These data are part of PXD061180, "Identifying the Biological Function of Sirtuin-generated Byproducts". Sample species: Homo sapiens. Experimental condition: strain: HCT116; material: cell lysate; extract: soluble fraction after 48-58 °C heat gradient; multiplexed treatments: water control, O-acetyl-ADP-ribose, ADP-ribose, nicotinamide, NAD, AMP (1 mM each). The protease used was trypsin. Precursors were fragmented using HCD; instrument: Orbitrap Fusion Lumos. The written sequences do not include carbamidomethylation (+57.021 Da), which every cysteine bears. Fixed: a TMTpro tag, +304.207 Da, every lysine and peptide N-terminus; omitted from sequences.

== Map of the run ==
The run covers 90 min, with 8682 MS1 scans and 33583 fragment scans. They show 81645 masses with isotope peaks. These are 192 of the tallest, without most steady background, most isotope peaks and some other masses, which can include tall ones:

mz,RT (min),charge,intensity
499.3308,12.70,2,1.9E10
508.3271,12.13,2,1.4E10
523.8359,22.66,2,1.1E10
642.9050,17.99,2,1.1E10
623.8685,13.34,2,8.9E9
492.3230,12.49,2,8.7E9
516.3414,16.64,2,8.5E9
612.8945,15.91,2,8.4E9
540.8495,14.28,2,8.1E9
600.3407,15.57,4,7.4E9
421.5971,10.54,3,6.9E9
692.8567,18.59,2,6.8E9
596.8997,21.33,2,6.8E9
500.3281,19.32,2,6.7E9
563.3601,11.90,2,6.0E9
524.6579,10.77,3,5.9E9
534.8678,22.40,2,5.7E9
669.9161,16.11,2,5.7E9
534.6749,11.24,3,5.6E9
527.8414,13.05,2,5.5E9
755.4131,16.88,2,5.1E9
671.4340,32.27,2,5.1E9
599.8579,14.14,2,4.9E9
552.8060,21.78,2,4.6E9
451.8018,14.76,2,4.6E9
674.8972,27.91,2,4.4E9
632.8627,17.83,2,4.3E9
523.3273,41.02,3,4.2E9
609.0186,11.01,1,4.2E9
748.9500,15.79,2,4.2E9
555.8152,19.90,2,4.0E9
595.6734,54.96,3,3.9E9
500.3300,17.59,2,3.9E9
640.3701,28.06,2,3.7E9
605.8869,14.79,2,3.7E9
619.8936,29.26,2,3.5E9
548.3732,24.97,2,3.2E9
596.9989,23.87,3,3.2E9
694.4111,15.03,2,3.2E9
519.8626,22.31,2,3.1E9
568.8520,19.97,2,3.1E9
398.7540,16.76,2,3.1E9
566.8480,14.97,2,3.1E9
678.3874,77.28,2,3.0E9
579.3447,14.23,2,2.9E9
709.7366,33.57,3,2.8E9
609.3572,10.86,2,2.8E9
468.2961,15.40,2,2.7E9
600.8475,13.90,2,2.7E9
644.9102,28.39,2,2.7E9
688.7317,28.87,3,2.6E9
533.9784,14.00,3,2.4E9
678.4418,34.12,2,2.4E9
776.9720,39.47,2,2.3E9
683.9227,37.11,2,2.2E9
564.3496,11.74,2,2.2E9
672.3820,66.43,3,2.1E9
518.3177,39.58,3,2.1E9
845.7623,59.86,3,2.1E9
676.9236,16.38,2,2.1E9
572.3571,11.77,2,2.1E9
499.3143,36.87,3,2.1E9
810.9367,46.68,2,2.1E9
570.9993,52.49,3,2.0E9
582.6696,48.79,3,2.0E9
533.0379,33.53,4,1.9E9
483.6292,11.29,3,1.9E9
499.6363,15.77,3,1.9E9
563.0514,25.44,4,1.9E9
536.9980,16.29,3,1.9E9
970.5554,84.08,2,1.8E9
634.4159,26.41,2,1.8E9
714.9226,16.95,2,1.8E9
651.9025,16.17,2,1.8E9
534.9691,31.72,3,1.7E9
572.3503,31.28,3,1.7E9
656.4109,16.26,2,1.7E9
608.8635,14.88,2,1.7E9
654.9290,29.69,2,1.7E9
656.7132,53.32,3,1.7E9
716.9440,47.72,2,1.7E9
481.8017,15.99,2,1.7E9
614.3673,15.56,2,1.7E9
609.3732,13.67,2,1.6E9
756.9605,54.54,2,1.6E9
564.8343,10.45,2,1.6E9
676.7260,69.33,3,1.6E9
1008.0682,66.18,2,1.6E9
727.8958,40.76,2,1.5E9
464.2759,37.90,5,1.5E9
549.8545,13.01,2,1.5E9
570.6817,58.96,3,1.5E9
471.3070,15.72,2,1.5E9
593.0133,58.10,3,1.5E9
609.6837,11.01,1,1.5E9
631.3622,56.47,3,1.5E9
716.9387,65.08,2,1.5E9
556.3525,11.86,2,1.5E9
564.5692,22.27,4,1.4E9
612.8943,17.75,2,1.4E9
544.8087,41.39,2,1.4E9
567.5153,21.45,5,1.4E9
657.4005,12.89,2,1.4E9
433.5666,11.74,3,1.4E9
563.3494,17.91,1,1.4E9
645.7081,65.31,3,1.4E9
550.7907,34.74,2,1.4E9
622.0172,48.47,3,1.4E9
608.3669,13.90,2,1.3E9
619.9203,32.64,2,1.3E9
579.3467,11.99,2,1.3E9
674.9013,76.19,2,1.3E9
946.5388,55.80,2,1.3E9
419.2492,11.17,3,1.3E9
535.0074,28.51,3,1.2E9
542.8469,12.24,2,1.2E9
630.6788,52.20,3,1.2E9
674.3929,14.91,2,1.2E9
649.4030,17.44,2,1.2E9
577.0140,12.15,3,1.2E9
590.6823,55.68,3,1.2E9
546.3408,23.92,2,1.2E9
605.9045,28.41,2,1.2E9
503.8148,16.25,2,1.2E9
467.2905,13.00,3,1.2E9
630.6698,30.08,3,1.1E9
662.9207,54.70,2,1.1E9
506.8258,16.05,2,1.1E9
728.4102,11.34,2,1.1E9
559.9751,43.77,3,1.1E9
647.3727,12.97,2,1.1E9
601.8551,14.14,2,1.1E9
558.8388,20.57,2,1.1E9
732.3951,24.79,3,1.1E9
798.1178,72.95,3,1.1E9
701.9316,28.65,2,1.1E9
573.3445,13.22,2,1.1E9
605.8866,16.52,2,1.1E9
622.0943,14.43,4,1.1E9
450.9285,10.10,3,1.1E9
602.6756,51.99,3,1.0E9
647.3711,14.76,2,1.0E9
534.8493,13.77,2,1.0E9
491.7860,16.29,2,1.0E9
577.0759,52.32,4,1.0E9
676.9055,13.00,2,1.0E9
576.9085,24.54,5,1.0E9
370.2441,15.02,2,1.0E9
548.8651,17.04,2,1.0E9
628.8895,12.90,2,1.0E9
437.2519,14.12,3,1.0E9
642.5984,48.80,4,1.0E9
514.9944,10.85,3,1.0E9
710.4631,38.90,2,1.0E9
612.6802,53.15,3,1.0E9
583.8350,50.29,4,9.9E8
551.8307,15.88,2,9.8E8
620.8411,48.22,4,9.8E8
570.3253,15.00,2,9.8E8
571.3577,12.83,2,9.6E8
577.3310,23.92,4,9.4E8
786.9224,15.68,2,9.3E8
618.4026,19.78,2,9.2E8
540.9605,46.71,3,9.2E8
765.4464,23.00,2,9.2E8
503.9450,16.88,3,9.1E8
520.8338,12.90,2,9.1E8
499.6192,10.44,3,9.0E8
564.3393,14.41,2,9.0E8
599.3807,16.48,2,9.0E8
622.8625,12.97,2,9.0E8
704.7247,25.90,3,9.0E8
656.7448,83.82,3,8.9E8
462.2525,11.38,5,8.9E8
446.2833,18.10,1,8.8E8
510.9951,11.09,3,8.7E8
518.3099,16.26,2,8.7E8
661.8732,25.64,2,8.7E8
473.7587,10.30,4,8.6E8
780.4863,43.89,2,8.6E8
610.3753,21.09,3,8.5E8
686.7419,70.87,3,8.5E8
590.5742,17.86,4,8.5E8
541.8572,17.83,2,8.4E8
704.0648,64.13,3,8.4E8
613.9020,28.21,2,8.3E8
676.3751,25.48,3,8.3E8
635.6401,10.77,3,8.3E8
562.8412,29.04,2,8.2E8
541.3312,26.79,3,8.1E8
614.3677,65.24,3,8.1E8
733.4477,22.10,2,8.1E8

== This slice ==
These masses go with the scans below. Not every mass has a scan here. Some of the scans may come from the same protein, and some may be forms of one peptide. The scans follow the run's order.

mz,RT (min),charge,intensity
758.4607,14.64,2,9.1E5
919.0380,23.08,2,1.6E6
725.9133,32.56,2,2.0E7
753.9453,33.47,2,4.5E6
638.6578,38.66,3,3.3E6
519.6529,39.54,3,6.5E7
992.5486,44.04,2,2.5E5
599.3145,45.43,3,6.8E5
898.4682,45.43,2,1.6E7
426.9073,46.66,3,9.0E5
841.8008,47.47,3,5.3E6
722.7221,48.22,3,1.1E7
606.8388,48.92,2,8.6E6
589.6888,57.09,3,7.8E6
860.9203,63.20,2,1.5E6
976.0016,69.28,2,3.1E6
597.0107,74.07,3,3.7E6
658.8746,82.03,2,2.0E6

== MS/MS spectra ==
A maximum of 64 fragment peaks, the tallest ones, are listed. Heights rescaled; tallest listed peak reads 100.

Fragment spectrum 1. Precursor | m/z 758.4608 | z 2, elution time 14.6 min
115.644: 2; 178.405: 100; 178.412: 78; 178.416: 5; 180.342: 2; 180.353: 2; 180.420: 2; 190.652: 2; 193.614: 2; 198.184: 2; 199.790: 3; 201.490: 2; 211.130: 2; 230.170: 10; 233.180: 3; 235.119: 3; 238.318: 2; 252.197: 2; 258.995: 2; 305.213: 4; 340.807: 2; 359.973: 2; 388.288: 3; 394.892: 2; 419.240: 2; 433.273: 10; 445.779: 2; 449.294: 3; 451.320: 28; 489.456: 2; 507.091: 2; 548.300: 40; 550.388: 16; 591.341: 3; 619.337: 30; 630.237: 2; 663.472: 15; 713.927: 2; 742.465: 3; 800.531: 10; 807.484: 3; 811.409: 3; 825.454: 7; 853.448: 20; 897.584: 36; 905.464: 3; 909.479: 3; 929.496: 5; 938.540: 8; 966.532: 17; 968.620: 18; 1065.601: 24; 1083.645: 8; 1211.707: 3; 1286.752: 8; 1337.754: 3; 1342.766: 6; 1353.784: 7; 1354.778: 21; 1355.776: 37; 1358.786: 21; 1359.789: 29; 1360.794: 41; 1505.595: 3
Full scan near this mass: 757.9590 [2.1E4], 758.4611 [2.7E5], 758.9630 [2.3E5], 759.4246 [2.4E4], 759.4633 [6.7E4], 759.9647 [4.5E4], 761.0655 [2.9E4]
Identified fragments: y1 +K = 451.32, y2 +V = 550.39, y3 +L = 663.47, y4 +H = 800.53, y5 +P = 897.58, y5(2+) = 449.29, y6 +A = 968.62, y7 +D = 1083.65, b1 +Q = 433.27, b2 +D = 548.30, b3 +A = 619.34, b5 +PH = 853.45, b6 +L = 966.53, b7 +V = 1065.60, a3 = 591.34, a5 = 825.45, a6 = 938.54, int APHL = 419.24, tag ion = 305.21
Putative peptide: QDAPHLVK, probability 99%

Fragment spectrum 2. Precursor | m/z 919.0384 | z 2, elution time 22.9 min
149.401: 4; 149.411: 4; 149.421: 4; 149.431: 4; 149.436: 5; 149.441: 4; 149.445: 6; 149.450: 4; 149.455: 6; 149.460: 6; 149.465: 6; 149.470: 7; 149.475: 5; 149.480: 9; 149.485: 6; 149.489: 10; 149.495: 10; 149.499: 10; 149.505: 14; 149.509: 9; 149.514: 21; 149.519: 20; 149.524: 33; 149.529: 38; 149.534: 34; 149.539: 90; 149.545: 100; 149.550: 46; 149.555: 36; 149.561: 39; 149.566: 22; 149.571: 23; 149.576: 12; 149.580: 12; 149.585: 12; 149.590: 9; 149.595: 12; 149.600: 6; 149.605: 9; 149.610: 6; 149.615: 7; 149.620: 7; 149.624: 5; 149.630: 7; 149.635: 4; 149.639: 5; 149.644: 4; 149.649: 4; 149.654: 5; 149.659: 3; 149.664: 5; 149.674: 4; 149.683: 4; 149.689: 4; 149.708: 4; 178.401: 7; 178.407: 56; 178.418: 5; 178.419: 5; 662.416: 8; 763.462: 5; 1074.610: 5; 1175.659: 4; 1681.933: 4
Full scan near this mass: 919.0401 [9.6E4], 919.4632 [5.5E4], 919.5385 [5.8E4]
Identified fragments: y3 +PNK = 662.42, y4 +T = 763.46, b8 = 1074.61, b9 +T = 1175.66
Putative peptide: LEGQATAVTPNK, probability 60%

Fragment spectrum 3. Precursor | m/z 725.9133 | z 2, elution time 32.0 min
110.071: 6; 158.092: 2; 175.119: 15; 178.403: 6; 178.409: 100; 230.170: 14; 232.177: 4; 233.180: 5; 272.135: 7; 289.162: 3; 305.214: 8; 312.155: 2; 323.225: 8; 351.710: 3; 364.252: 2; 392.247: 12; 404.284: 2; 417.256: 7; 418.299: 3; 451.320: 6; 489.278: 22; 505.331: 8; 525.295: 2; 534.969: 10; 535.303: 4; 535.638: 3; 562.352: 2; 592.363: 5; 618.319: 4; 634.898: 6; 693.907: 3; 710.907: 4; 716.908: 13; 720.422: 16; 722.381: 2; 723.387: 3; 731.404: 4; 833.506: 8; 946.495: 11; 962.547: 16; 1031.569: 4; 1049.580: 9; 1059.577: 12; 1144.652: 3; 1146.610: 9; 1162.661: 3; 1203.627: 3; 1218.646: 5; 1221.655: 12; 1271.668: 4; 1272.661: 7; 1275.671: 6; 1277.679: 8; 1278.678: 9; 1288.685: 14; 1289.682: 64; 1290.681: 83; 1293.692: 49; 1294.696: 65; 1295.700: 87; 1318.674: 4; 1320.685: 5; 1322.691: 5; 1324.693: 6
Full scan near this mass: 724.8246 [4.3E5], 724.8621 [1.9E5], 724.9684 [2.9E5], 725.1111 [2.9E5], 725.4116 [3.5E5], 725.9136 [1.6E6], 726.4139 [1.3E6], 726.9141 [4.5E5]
Identified fragments: y1 +R = 175.12, y2 +N = 289.16, y4 +SL = 489.28, y5 +E = 618.32, y6 +L = 731.40, y8 +SQ = 946.50, y9 +I = 1059.58, b1 +S = 392.25, b2 +I = 505.33, b3 +S = 592.36, b4 +Q = 720.42, b5 +L = 833.51, b6 +E = 962.55, b7 +S = 1049.58, b8 +L = 1162.66, y1-17 = 158.09, y2-17 = 272.14, b7-18 = 1031.57, b8-18 = 1144.65, a1 = 364.25, prec-18(2+) = 716.91, tag ion = 305.21
Putative peptide: SISQLESLNR, probability 99%

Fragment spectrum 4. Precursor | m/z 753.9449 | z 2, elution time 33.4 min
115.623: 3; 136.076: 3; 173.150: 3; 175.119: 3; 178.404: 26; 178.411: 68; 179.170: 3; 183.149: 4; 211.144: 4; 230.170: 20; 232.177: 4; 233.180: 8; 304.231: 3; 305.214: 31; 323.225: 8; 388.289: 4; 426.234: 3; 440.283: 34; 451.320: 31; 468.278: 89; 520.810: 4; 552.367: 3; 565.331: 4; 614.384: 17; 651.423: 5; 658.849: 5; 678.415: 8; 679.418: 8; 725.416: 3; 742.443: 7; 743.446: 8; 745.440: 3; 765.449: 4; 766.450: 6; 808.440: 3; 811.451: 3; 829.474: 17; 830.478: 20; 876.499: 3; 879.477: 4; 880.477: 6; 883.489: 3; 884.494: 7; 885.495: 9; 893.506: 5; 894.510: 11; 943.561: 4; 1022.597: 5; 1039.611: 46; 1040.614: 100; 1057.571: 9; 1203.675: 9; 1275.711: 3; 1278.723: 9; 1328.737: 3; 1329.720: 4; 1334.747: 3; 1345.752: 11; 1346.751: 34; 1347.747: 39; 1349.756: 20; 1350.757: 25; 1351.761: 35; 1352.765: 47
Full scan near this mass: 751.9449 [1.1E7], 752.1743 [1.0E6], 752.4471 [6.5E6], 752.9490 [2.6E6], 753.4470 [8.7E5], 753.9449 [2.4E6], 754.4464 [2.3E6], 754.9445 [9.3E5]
Identified fragments: y1 +K = 451.32, y2 +Y = 614.38, y3 +Q = 742.44, y4 +S = 829.47, y6 +PL = 1039.61, b1 +Y = 468.28, b2 +P = 565.33, b3 +L = 678.42, b4 +S = 765.45, b5 +Q = 893.51, y3-17 = 725.42, a1 = 440.28, int PLSQ = 426.23, imm Y = 136.08, tag ion = 305.21
Putative peptide: YPLSQYK, probability 99%

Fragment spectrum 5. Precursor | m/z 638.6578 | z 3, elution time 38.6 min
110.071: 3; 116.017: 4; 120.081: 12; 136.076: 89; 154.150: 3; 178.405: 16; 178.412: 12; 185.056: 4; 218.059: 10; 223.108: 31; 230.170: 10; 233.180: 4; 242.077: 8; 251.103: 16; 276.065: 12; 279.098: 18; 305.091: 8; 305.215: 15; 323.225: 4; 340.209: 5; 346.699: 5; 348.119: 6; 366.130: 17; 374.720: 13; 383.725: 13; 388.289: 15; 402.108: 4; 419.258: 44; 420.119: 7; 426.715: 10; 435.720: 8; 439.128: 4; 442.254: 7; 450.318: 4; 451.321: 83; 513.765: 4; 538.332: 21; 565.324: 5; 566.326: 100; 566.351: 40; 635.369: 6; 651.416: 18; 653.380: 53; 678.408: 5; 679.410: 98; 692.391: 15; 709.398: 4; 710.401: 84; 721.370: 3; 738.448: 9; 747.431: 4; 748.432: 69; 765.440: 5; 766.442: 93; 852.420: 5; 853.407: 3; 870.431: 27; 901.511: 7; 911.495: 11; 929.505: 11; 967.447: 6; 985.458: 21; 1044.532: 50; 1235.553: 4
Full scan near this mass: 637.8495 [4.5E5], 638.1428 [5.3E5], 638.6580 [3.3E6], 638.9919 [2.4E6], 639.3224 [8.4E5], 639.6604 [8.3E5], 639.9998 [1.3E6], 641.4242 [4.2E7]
Identified fragments: y1 +K = 451.32, y2 +D = 566.35, y3 +S = 653.38, y4 +G = 710.40, y5 +C = 870.43, y5(2+) = 435.72, y6 +D = 985.46, y8 +SY = 1235.55, b1 +N = 419.26, b2 +F = 566.33, b3 +L = 679.41, b4 +S = 766.44, b5 +Y = 929.51, b6 +D = 1044.53, y3-18 = 635.37, y4-18 = 692.39, y4-18(2+) = 346.70, y5-18 = 852.42, y5-17 = 853.41, y5-18(2+) = 426.72, y6-18 = 967.45, b4-18 = 748.43, b5-18 = 911.50, a2 = 538.33, a3 = 651.42, a4 = 738.45, a5 = 901.51, int CG = 218.06, int SY-28 = 223.11, int SY = 251.10, int DC = 276.07, int YD = 279.10, int CGS = 305.09, int SYD-18 = 348.12, int SYD = 366.13, int DCGS = 420.12, int YDC = 439.13, imm F = 120.08, imm Y = 136.08, tag ion = 305.22
Putative peptide: NFLSYDCGSDK, probability 99%

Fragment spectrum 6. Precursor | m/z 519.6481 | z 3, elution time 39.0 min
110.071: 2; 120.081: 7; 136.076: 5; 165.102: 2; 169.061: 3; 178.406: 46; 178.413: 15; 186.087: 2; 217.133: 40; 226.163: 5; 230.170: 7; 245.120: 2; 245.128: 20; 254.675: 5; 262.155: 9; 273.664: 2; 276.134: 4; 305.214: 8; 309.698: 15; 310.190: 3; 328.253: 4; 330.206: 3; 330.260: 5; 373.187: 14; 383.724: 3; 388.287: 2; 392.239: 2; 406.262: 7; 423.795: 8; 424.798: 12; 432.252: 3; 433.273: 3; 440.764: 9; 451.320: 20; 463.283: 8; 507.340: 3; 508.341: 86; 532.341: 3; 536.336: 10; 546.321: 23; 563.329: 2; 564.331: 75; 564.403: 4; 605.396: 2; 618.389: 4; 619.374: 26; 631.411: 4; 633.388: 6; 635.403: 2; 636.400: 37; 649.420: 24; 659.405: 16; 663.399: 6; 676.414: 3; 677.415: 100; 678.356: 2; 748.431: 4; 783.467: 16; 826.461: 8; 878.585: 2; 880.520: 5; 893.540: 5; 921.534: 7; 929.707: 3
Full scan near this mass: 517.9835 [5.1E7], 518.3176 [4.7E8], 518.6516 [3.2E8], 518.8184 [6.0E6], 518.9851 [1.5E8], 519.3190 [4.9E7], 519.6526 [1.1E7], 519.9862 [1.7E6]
Identified fragments: y1 +K = 451.32, y1(2+) = 226.16, y2 +G = 508.34, y2(2+) = 254.68, y3 +Q = 636.40, y4 +F = 783.47, y4(2+) = 392.24, y5 +P = 880.52, y5(2+) = 440.76, b1 +T = 406.26, b2 +G = 463.28, b3 +T = 564.33, b4 +L = 677.42, b6 +PF = 921.53, y3-18 = 618.39, y3-17 = 619.37, y3-17(2+) = 310.19, y4-17(2+) = 383.72, y5-17(2+) = 432.25, b3-18 = 546.32, b4-18 = 659.41, a3 = 536.34, a4 = 649.42, a6 = 893.54, int QG = 186.09, int PF-28 = 217.13, int PF = 245.13, int FQ = 276.13, int PFQ = 373.19, imm F = 120.08, tag ion = 305.21
Putative peptide: TGTLPFQGK, probability 99%

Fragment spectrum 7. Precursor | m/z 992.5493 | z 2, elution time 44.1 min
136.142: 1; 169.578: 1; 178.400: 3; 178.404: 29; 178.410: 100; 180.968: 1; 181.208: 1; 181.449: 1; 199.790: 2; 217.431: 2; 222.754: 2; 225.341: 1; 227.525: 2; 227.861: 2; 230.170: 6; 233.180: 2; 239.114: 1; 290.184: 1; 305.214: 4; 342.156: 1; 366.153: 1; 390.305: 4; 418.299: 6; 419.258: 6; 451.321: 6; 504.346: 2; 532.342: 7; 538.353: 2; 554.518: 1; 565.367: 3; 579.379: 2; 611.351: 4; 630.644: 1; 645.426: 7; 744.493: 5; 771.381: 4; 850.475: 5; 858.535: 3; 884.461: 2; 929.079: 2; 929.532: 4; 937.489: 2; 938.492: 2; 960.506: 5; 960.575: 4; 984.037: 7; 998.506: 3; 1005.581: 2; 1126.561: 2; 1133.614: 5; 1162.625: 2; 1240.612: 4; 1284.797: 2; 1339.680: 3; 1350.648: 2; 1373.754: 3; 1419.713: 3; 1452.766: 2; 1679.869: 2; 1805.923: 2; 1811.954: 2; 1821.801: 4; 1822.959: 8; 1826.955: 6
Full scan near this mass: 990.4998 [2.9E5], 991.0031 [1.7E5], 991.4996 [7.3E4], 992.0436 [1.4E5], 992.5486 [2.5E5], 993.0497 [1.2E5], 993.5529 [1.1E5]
Identified fragments: y1 +K = 451.32, y2 +C = 611.35, y3 +C = 771.38, y4 +L = 884.46, y5 +N = 998.51, y6 +Q = 1126.56, y7 +N = 1240.61, y8 +V = 1339.68, y9 +L = 1452.77, b1 +N = 419.26, b2 +I = 532.34, b3 +L = 645.43, b4 +V = 744.49, b5 +N = 858.54, b9 = 1373.75, a2 = 504.35, prec-17(2+) = 984.04, tag ion = 305.21
Putative peptide: NILVNQNLCCK, probability 99%

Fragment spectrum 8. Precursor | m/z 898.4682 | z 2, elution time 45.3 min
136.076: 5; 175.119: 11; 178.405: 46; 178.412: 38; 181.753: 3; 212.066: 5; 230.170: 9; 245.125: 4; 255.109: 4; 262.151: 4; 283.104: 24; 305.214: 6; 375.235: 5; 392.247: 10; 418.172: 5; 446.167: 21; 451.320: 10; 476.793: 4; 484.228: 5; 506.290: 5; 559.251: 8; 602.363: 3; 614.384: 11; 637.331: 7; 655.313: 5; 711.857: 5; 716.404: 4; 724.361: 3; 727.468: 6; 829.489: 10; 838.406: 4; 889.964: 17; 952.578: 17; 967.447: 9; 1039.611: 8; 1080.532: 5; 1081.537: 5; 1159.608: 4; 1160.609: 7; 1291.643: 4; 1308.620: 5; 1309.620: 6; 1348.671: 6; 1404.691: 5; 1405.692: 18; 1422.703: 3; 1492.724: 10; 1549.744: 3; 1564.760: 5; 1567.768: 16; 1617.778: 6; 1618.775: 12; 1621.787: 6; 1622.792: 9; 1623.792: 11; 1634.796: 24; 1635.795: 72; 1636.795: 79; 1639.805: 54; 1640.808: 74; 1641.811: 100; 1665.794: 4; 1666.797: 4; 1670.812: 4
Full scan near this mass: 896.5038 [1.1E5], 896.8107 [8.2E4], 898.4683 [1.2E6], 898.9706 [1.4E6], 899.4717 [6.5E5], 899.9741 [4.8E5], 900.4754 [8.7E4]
Identified fragments: y1 +R = 175.12, y2 +S = 262.15, y3 +I = 375.24, y5 +NI = 602.36, y6 +N = 716.40, y7 +L = 829.49, y10 +SNE = 1159.61, y13 +GGM = 1404.69, b1 +S = 392.25, b3 +GG = 506.29, b4 +M = 637.33, b5 +S = 724.36, b6 +N = 838.41, b7 +E = 967.45, b8 +L = 1080.53, b10 +NN = 1308.62, y2-17 = 245.13, tag ion = 305.21, b8 13C = 1081.54, b10 13C = 1309.62
Putative peptide: SGGMSNELNNIISR, probability 90%

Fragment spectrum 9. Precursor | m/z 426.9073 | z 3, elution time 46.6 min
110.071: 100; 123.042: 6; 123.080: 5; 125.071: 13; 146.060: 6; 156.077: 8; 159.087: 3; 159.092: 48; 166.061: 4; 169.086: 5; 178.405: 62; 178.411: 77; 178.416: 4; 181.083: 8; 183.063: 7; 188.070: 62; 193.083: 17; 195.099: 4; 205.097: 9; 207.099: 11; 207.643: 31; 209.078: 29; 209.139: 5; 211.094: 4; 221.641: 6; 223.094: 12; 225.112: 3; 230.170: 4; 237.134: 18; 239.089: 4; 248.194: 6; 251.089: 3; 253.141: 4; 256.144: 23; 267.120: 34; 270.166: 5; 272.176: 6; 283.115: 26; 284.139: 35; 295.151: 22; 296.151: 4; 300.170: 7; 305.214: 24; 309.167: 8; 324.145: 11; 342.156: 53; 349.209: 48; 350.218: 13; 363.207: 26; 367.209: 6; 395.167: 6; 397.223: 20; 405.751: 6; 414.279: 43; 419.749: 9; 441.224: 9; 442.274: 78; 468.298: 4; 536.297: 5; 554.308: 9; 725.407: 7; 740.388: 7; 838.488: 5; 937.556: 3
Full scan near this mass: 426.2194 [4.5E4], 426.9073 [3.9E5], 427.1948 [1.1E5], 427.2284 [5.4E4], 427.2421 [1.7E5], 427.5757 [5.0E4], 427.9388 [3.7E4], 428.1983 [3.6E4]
Identified fragments: y1 +W = 205.10, y2 +H = 342.16, y3 +V = 441.22, y4 +I = 554.31, y5 +W = 740.39, b1 +H = 442.27, b1(2+) = 221.64, b2(2+) +P = 270.17, b3 +W = 725.41, b3(2+) = 363.21, b4 +I = 838.49, b4(2+) = 419.75, b5 +V = 937.56, y2-18 = 324.15, y4-18 = 536.30, a1 = 414.28, int IVH = 350.22, int PWI = 397.22, imm H = 110.07, imm W = 159.09, tag ion = 305.21
Putative peptide: HPWIVHW, probability 99%

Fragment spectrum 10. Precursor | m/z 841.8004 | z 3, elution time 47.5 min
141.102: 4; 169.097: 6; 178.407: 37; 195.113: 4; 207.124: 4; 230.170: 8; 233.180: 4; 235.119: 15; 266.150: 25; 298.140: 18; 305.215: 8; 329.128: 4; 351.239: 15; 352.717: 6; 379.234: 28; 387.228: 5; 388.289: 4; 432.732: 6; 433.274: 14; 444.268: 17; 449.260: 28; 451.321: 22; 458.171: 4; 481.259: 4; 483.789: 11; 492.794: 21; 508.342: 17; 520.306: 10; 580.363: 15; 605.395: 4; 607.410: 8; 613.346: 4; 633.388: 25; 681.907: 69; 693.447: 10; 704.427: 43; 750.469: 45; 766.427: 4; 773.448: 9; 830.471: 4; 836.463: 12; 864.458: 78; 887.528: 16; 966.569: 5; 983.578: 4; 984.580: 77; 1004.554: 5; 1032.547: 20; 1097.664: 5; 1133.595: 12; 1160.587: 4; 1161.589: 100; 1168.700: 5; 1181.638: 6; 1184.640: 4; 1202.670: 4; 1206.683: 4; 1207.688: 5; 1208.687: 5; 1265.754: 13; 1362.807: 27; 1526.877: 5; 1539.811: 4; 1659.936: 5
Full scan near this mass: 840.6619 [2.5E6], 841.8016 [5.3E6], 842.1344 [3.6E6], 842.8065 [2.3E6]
Identified fragments: y1 +K = 451.32, y2 +E = 580.36, y3 +L = 693.45, y4 +G = 750.47, y5 +H = 887.53, y5(2+) = 444.27, y6 +P = 984.58, y6(2+) = 492.79, y7 +L = 1097.66, y8 +A = 1168.70, y9 +P = 1265.75, y10 +P = 1362.81, y10(2+) = 681.91, y13 +PAE = 1659.94, y13(2+) = 830.47, b1 +Q = 433.27, b2 +S = 520.31, b3 +L = 633.39, b4 +A = 704.43, b5 +C = 864.46, b7 +PA = 1032.55, b8 +E = 1161.59, b12 = 1539.81, y6-18 = 966.57, y6-18(2+) = 483.79, a3 = 605.40, a5 = 836.46, a7 = 1004.55, a8 = 1133.60, int PA-28 = 141.10, int PA = 169.10, int PP = 195.11, int PH-28 = 207.12, int PH = 235.12, int PPA = 266.15, int PAE = 298.14, int ACP = 329.13, int PPAL = 379.23, int CPAE = 458.17, int PPALPH = 613.35, tag ion = 305.22
Putative peptide: QSLACPAEPPALPHGLEK, probability 99%

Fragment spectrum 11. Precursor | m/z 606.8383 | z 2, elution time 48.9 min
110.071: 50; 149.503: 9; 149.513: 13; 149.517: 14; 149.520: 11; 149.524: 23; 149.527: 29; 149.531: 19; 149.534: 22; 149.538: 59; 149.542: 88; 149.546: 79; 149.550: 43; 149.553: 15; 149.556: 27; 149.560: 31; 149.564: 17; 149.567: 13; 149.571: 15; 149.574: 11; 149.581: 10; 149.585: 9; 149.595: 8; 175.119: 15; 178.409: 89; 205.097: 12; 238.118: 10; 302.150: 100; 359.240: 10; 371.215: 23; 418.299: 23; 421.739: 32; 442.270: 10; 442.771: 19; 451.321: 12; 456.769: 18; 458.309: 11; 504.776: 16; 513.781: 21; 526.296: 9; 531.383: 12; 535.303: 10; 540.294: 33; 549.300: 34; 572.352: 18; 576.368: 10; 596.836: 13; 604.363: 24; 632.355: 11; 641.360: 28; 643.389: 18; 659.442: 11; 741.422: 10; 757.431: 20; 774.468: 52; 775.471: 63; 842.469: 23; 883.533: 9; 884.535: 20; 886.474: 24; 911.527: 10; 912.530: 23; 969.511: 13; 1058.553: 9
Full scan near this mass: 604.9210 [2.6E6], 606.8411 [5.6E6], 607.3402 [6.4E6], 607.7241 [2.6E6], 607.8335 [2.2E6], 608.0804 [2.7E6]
Identified fragments: y1 +W = 205.10, y2 +P = 302.15, b1 +L = 418.30, b2 +L = 531.38, b3 +Q = 659.44, b4 +D = 774.47, b5 +H = 911.53, a5 = 883.53, imm H = 110.07
Putative peptide: LLQDHPW, probability 98%

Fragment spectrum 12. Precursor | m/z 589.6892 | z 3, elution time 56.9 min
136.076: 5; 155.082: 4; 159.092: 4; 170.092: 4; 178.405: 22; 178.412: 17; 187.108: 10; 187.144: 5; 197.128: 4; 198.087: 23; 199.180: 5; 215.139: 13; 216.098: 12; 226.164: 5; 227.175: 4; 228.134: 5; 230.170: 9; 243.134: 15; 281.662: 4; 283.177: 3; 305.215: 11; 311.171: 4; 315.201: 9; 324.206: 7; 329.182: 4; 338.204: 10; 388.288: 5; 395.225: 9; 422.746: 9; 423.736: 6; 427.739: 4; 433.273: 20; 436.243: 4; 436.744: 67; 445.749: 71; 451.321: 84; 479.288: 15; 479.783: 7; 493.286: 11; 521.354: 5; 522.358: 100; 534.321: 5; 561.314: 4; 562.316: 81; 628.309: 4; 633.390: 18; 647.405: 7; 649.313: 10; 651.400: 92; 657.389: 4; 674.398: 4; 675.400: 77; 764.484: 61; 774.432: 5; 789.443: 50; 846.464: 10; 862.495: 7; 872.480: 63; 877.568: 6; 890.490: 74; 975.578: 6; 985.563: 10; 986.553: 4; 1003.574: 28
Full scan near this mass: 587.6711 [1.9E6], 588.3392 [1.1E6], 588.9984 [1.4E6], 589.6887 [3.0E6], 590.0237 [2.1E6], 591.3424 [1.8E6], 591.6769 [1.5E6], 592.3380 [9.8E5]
Identified fragments: y1 +K = 451.32, y1(2+) = 226.16, y2 +A = 522.36, y3 +E = 651.40, y4 +L = 764.48, y5 +L = 877.57, b1 +Q = 433.27, b2 +E = 562.32, b3 +I = 675.40, b4 +N = 789.44, b5 +T = 890.49, b6 +L = 1003.57, y3-18 = 633.39, b3-18 = 657.39, b5-18 = 872.48, b6-18 = 985.56, b6-17 = 986.55, a2 = 534.32, a3 = 647.41, a5 = 862.50, a6 = 975.58, int TL-28 = 187.14, int TL-18 = 197.13, int NT-18 = 198.09, int LL-28 = 199.18, int TL = 215.14, int NT = 216.10, int LL = 227.18, int IN = 228.13, int EI = 243.13, int INT-18 = 311.17, int INT = 329.18, tag ion = 305.22
Putative peptide: QEINTLLEAK, probability 99%

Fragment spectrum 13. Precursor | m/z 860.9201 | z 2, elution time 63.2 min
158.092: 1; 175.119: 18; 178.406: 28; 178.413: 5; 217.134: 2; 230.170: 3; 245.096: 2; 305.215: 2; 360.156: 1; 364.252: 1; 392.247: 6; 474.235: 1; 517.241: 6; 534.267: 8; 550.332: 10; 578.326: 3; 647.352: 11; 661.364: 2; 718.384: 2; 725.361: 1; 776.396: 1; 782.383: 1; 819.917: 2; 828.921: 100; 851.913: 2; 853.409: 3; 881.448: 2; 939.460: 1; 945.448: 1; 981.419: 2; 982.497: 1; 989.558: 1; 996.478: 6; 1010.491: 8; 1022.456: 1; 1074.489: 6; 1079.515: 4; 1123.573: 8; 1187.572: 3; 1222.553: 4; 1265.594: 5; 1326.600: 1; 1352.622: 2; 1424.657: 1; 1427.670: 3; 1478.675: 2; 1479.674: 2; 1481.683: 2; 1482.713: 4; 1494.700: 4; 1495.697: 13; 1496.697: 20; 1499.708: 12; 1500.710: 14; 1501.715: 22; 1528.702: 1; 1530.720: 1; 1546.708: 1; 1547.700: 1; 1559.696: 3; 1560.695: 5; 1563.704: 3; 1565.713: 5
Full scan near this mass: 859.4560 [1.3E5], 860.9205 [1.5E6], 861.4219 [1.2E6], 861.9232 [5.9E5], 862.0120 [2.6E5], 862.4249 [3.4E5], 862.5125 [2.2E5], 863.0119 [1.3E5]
Identified fragments: y1 +R = 175.12, y4 +PFD = 534.27, y5 +L = 647.35, y6 +E = 776.40, y7 +Y = 939.46, y8 +G = 996.48, b1 +S = 392.25, b2 +W = 578.33, b3 +M[Oxidation] = 725.36, b4 +G = 782.38, b5 +Y = 945.45, b6 +E = 1074.49, b7 +L = 1187.57, b10 +PFD = 1546.71, y1-17 = 158.09, y4-17 = 517.24, y9-64 = 1079.52, y10-64 = 1265.59, b3-64 = 661.36, b4-64 = 718.38, b5-64 = 881.45, b6-64 = 1010.49, b7-64 = 1123.57, b10-18 = 1528.70, a1 = 364.25, a2 = 550.33, prec-64(2+) = 828.92, prec-18(2+) = 851.91, int PFD = 360.16, tag ion = 305.22, b10 13C = 1547.70
Putative peptide: SWM[Oxidation]GYELPFDR, probability 99%

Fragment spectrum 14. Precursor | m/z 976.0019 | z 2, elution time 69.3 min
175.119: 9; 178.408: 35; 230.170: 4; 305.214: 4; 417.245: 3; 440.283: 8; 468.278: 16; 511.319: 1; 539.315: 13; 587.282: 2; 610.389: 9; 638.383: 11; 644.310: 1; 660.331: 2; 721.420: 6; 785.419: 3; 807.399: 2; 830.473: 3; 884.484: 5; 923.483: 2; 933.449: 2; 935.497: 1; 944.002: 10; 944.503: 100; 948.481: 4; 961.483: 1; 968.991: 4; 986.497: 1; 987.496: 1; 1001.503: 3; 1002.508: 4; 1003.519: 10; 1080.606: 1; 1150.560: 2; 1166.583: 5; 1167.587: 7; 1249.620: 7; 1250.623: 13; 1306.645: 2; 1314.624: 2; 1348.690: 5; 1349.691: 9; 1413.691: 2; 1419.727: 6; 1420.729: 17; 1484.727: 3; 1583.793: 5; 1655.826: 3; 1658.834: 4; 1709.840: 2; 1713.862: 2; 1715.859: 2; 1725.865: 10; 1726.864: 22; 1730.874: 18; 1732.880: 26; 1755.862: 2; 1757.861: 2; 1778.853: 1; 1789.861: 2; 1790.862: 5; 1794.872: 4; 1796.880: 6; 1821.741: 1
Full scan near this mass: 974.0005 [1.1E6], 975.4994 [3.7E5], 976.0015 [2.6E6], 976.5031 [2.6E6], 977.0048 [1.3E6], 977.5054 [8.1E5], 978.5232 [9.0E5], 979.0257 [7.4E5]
Identified fragments: y1 +R = 175.12, y3 +LE = 417.25, y5 +NE = 660.33, y6 +F = 807.40, y8 +PV = 1003.52, y9 +Y = 1166.58, b1 +Y = 468.28, b2 +A = 539.32, b3 +V = 638.38, b4 +M[Oxidation] = 785.42, b5 +Y = 948.48, y8-17 = 986.50, y10-64 = 1249.62, y11-64 = 1348.69, y12-64 = 1419.73, b4-64 = 721.42, b5-64 = 884.48, b7-64 = 1080.61, a1 = 440.28, a2 = 511.32, a3 = 610.39, prec-64(2+) = 944.00, int PVFNE = 587.28, tag ion = 305.21, y8-17 13C = 987.50
Putative peptide: YAVM[Oxidation]YPVFNELER, probability 99%

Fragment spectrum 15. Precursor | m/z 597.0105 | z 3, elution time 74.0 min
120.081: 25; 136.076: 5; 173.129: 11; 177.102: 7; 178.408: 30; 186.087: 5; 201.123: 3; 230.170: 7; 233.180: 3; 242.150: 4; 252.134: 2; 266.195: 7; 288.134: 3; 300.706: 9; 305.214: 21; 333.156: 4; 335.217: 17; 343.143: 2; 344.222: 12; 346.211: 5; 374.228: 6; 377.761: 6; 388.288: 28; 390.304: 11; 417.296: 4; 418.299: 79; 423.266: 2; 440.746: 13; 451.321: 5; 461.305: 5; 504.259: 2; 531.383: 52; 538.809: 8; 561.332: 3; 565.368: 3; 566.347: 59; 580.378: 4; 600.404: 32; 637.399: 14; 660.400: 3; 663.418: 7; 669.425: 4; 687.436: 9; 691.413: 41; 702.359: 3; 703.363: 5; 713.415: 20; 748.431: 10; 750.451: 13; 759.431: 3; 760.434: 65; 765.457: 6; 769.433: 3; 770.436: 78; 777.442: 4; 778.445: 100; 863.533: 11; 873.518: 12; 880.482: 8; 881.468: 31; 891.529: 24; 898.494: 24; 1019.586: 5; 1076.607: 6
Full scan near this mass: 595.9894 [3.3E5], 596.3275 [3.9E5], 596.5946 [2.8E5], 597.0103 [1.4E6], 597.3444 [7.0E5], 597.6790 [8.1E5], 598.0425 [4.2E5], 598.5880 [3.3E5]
Identified fragments: y2 +KD = 566.35, y3 +F = 713.42, y4 +G = 770.44, y5 +Q = 898.49, b1 +I = 418.30, b2 +L = 531.38, b3 +C = 691.41, b4 +S = 778.45, b5 +I = 891.53, b6 +Q = 1019.59, b7 +G = 1076.61, y5-18 = 880.48, y5-17 = 881.47, y5-18(2+) = 440.75, b4-18 = 760.43, b5-18 = 873.52, a1 = 390.30, a3 = 663.42, a4 = 750.45, a5 = 863.53, int SI-28 = 173.13, int QG = 186.09, int SI = 201.12, int IQ = 242.15, int QGF = 333.16, int FK = 580.38, int GFK = 637.40, int QGFK = 765.46, imm F = 120.08, tag ion = 305.21
Putative peptide: ILCSIQGFKD, probability 99%

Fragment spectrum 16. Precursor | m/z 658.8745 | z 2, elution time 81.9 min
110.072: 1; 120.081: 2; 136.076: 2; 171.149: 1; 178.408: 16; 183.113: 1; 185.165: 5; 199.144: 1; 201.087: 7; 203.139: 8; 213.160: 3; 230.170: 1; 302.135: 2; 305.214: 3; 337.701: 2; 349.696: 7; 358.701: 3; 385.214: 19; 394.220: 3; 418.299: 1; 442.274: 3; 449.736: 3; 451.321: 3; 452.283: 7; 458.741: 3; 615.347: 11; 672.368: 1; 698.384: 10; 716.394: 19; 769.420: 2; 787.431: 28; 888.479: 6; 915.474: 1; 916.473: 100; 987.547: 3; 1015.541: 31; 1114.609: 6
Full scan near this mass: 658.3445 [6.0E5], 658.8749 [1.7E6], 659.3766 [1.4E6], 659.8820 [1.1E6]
Identified fragments: y2 +LA = 203.14, b1 +F = 452.28, b2 +Y = 615.35, b3 +T = 716.39, b4 +A = 787.43, b5 +E = 916.47, b6 +V = 1015.54, b7 +V = 1114.61, b3-18 = 698.38, b4-18 = 769.42, a5 = 888.48, a6 = 987.55, int VV-28 = 171.15, int VL-28 = 185.17, int VV = 199.14, int AE = 201.09, int VL = 213.16, int TAE = 302.14, imm F = 120.08, imm Y = 136.08, tag ion = 305.21
Putative peptide: FYTAEVVLA, probability 99%

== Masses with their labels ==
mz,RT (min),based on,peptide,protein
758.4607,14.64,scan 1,QDAPHLVK,RPS6KA3
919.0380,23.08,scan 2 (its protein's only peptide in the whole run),LEGQATAVTPNK (uncertain),"OSBPL11, if the peptide is right (rests on one peptide)"
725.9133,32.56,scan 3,SISQLESLNR,ROCK1
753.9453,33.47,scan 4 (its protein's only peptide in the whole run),YPLSQYK,PIK3CA (rests on one peptide)
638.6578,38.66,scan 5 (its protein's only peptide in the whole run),NFLSYDCGSDK,ULBP3 (rests on one peptide)
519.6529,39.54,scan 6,TGTLPFQGK,RPS6KA3 (or a close relative)
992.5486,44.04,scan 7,NILVNQNLCCK,EPHA1
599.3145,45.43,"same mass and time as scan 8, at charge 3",SGGMSNELNNIISR,ACLY
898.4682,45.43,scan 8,SGGMSNELNNIISR,ACLY
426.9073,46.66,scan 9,HPWIVHW,RPS6KA3
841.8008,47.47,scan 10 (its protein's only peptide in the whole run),QSLACPAEPPALPHGLEK,SHROOM2 (rests on one peptide)
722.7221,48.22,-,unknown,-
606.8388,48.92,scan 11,LLQDHPW,ACLY
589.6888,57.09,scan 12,QEINTLLEAK,ROCK1
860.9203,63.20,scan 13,SWM[Oxidation]GYELPFDR,HCCS
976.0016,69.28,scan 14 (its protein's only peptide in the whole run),YAVM[Oxidation]YPVFNELER,PDCD10 (rests on one peptide)
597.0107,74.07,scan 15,ILCSIQGFKD,EPHA1
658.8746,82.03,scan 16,FYTAEVVLA,ROCK1 (or a close relative)

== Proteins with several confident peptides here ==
- Scans 1, 6 and 9: 3 peptides of Ribosomal protein S6 kinase alpha-3 (RPS6KA3, P51812). These scans cover residues 263-271, 676-682 and 693-700 of its 740 residues. 1 of the peptides could also come from a close relative.
- Scans 3, 12 and 16: 3 peptides of Rho-associated protein kinase 1 (ROCK1, Q13464). These scans cover residues 177-185, 574-583 and 809-818 of its 1354 residues. 1 of the peptides could also come from a close relative.
- Scans 7 and 15: 2 peptides of Ephrin type-A receptor 1 (EPHA1, P21709). These scans cover residues 754-764 and 967-976 of its 976 residues.
- Scans 8 and 11: 2 peptides of ATP-citrate synthase (ACLY, P53396). These scans cover residues 43-49 and 663-676 of its 1101 residues.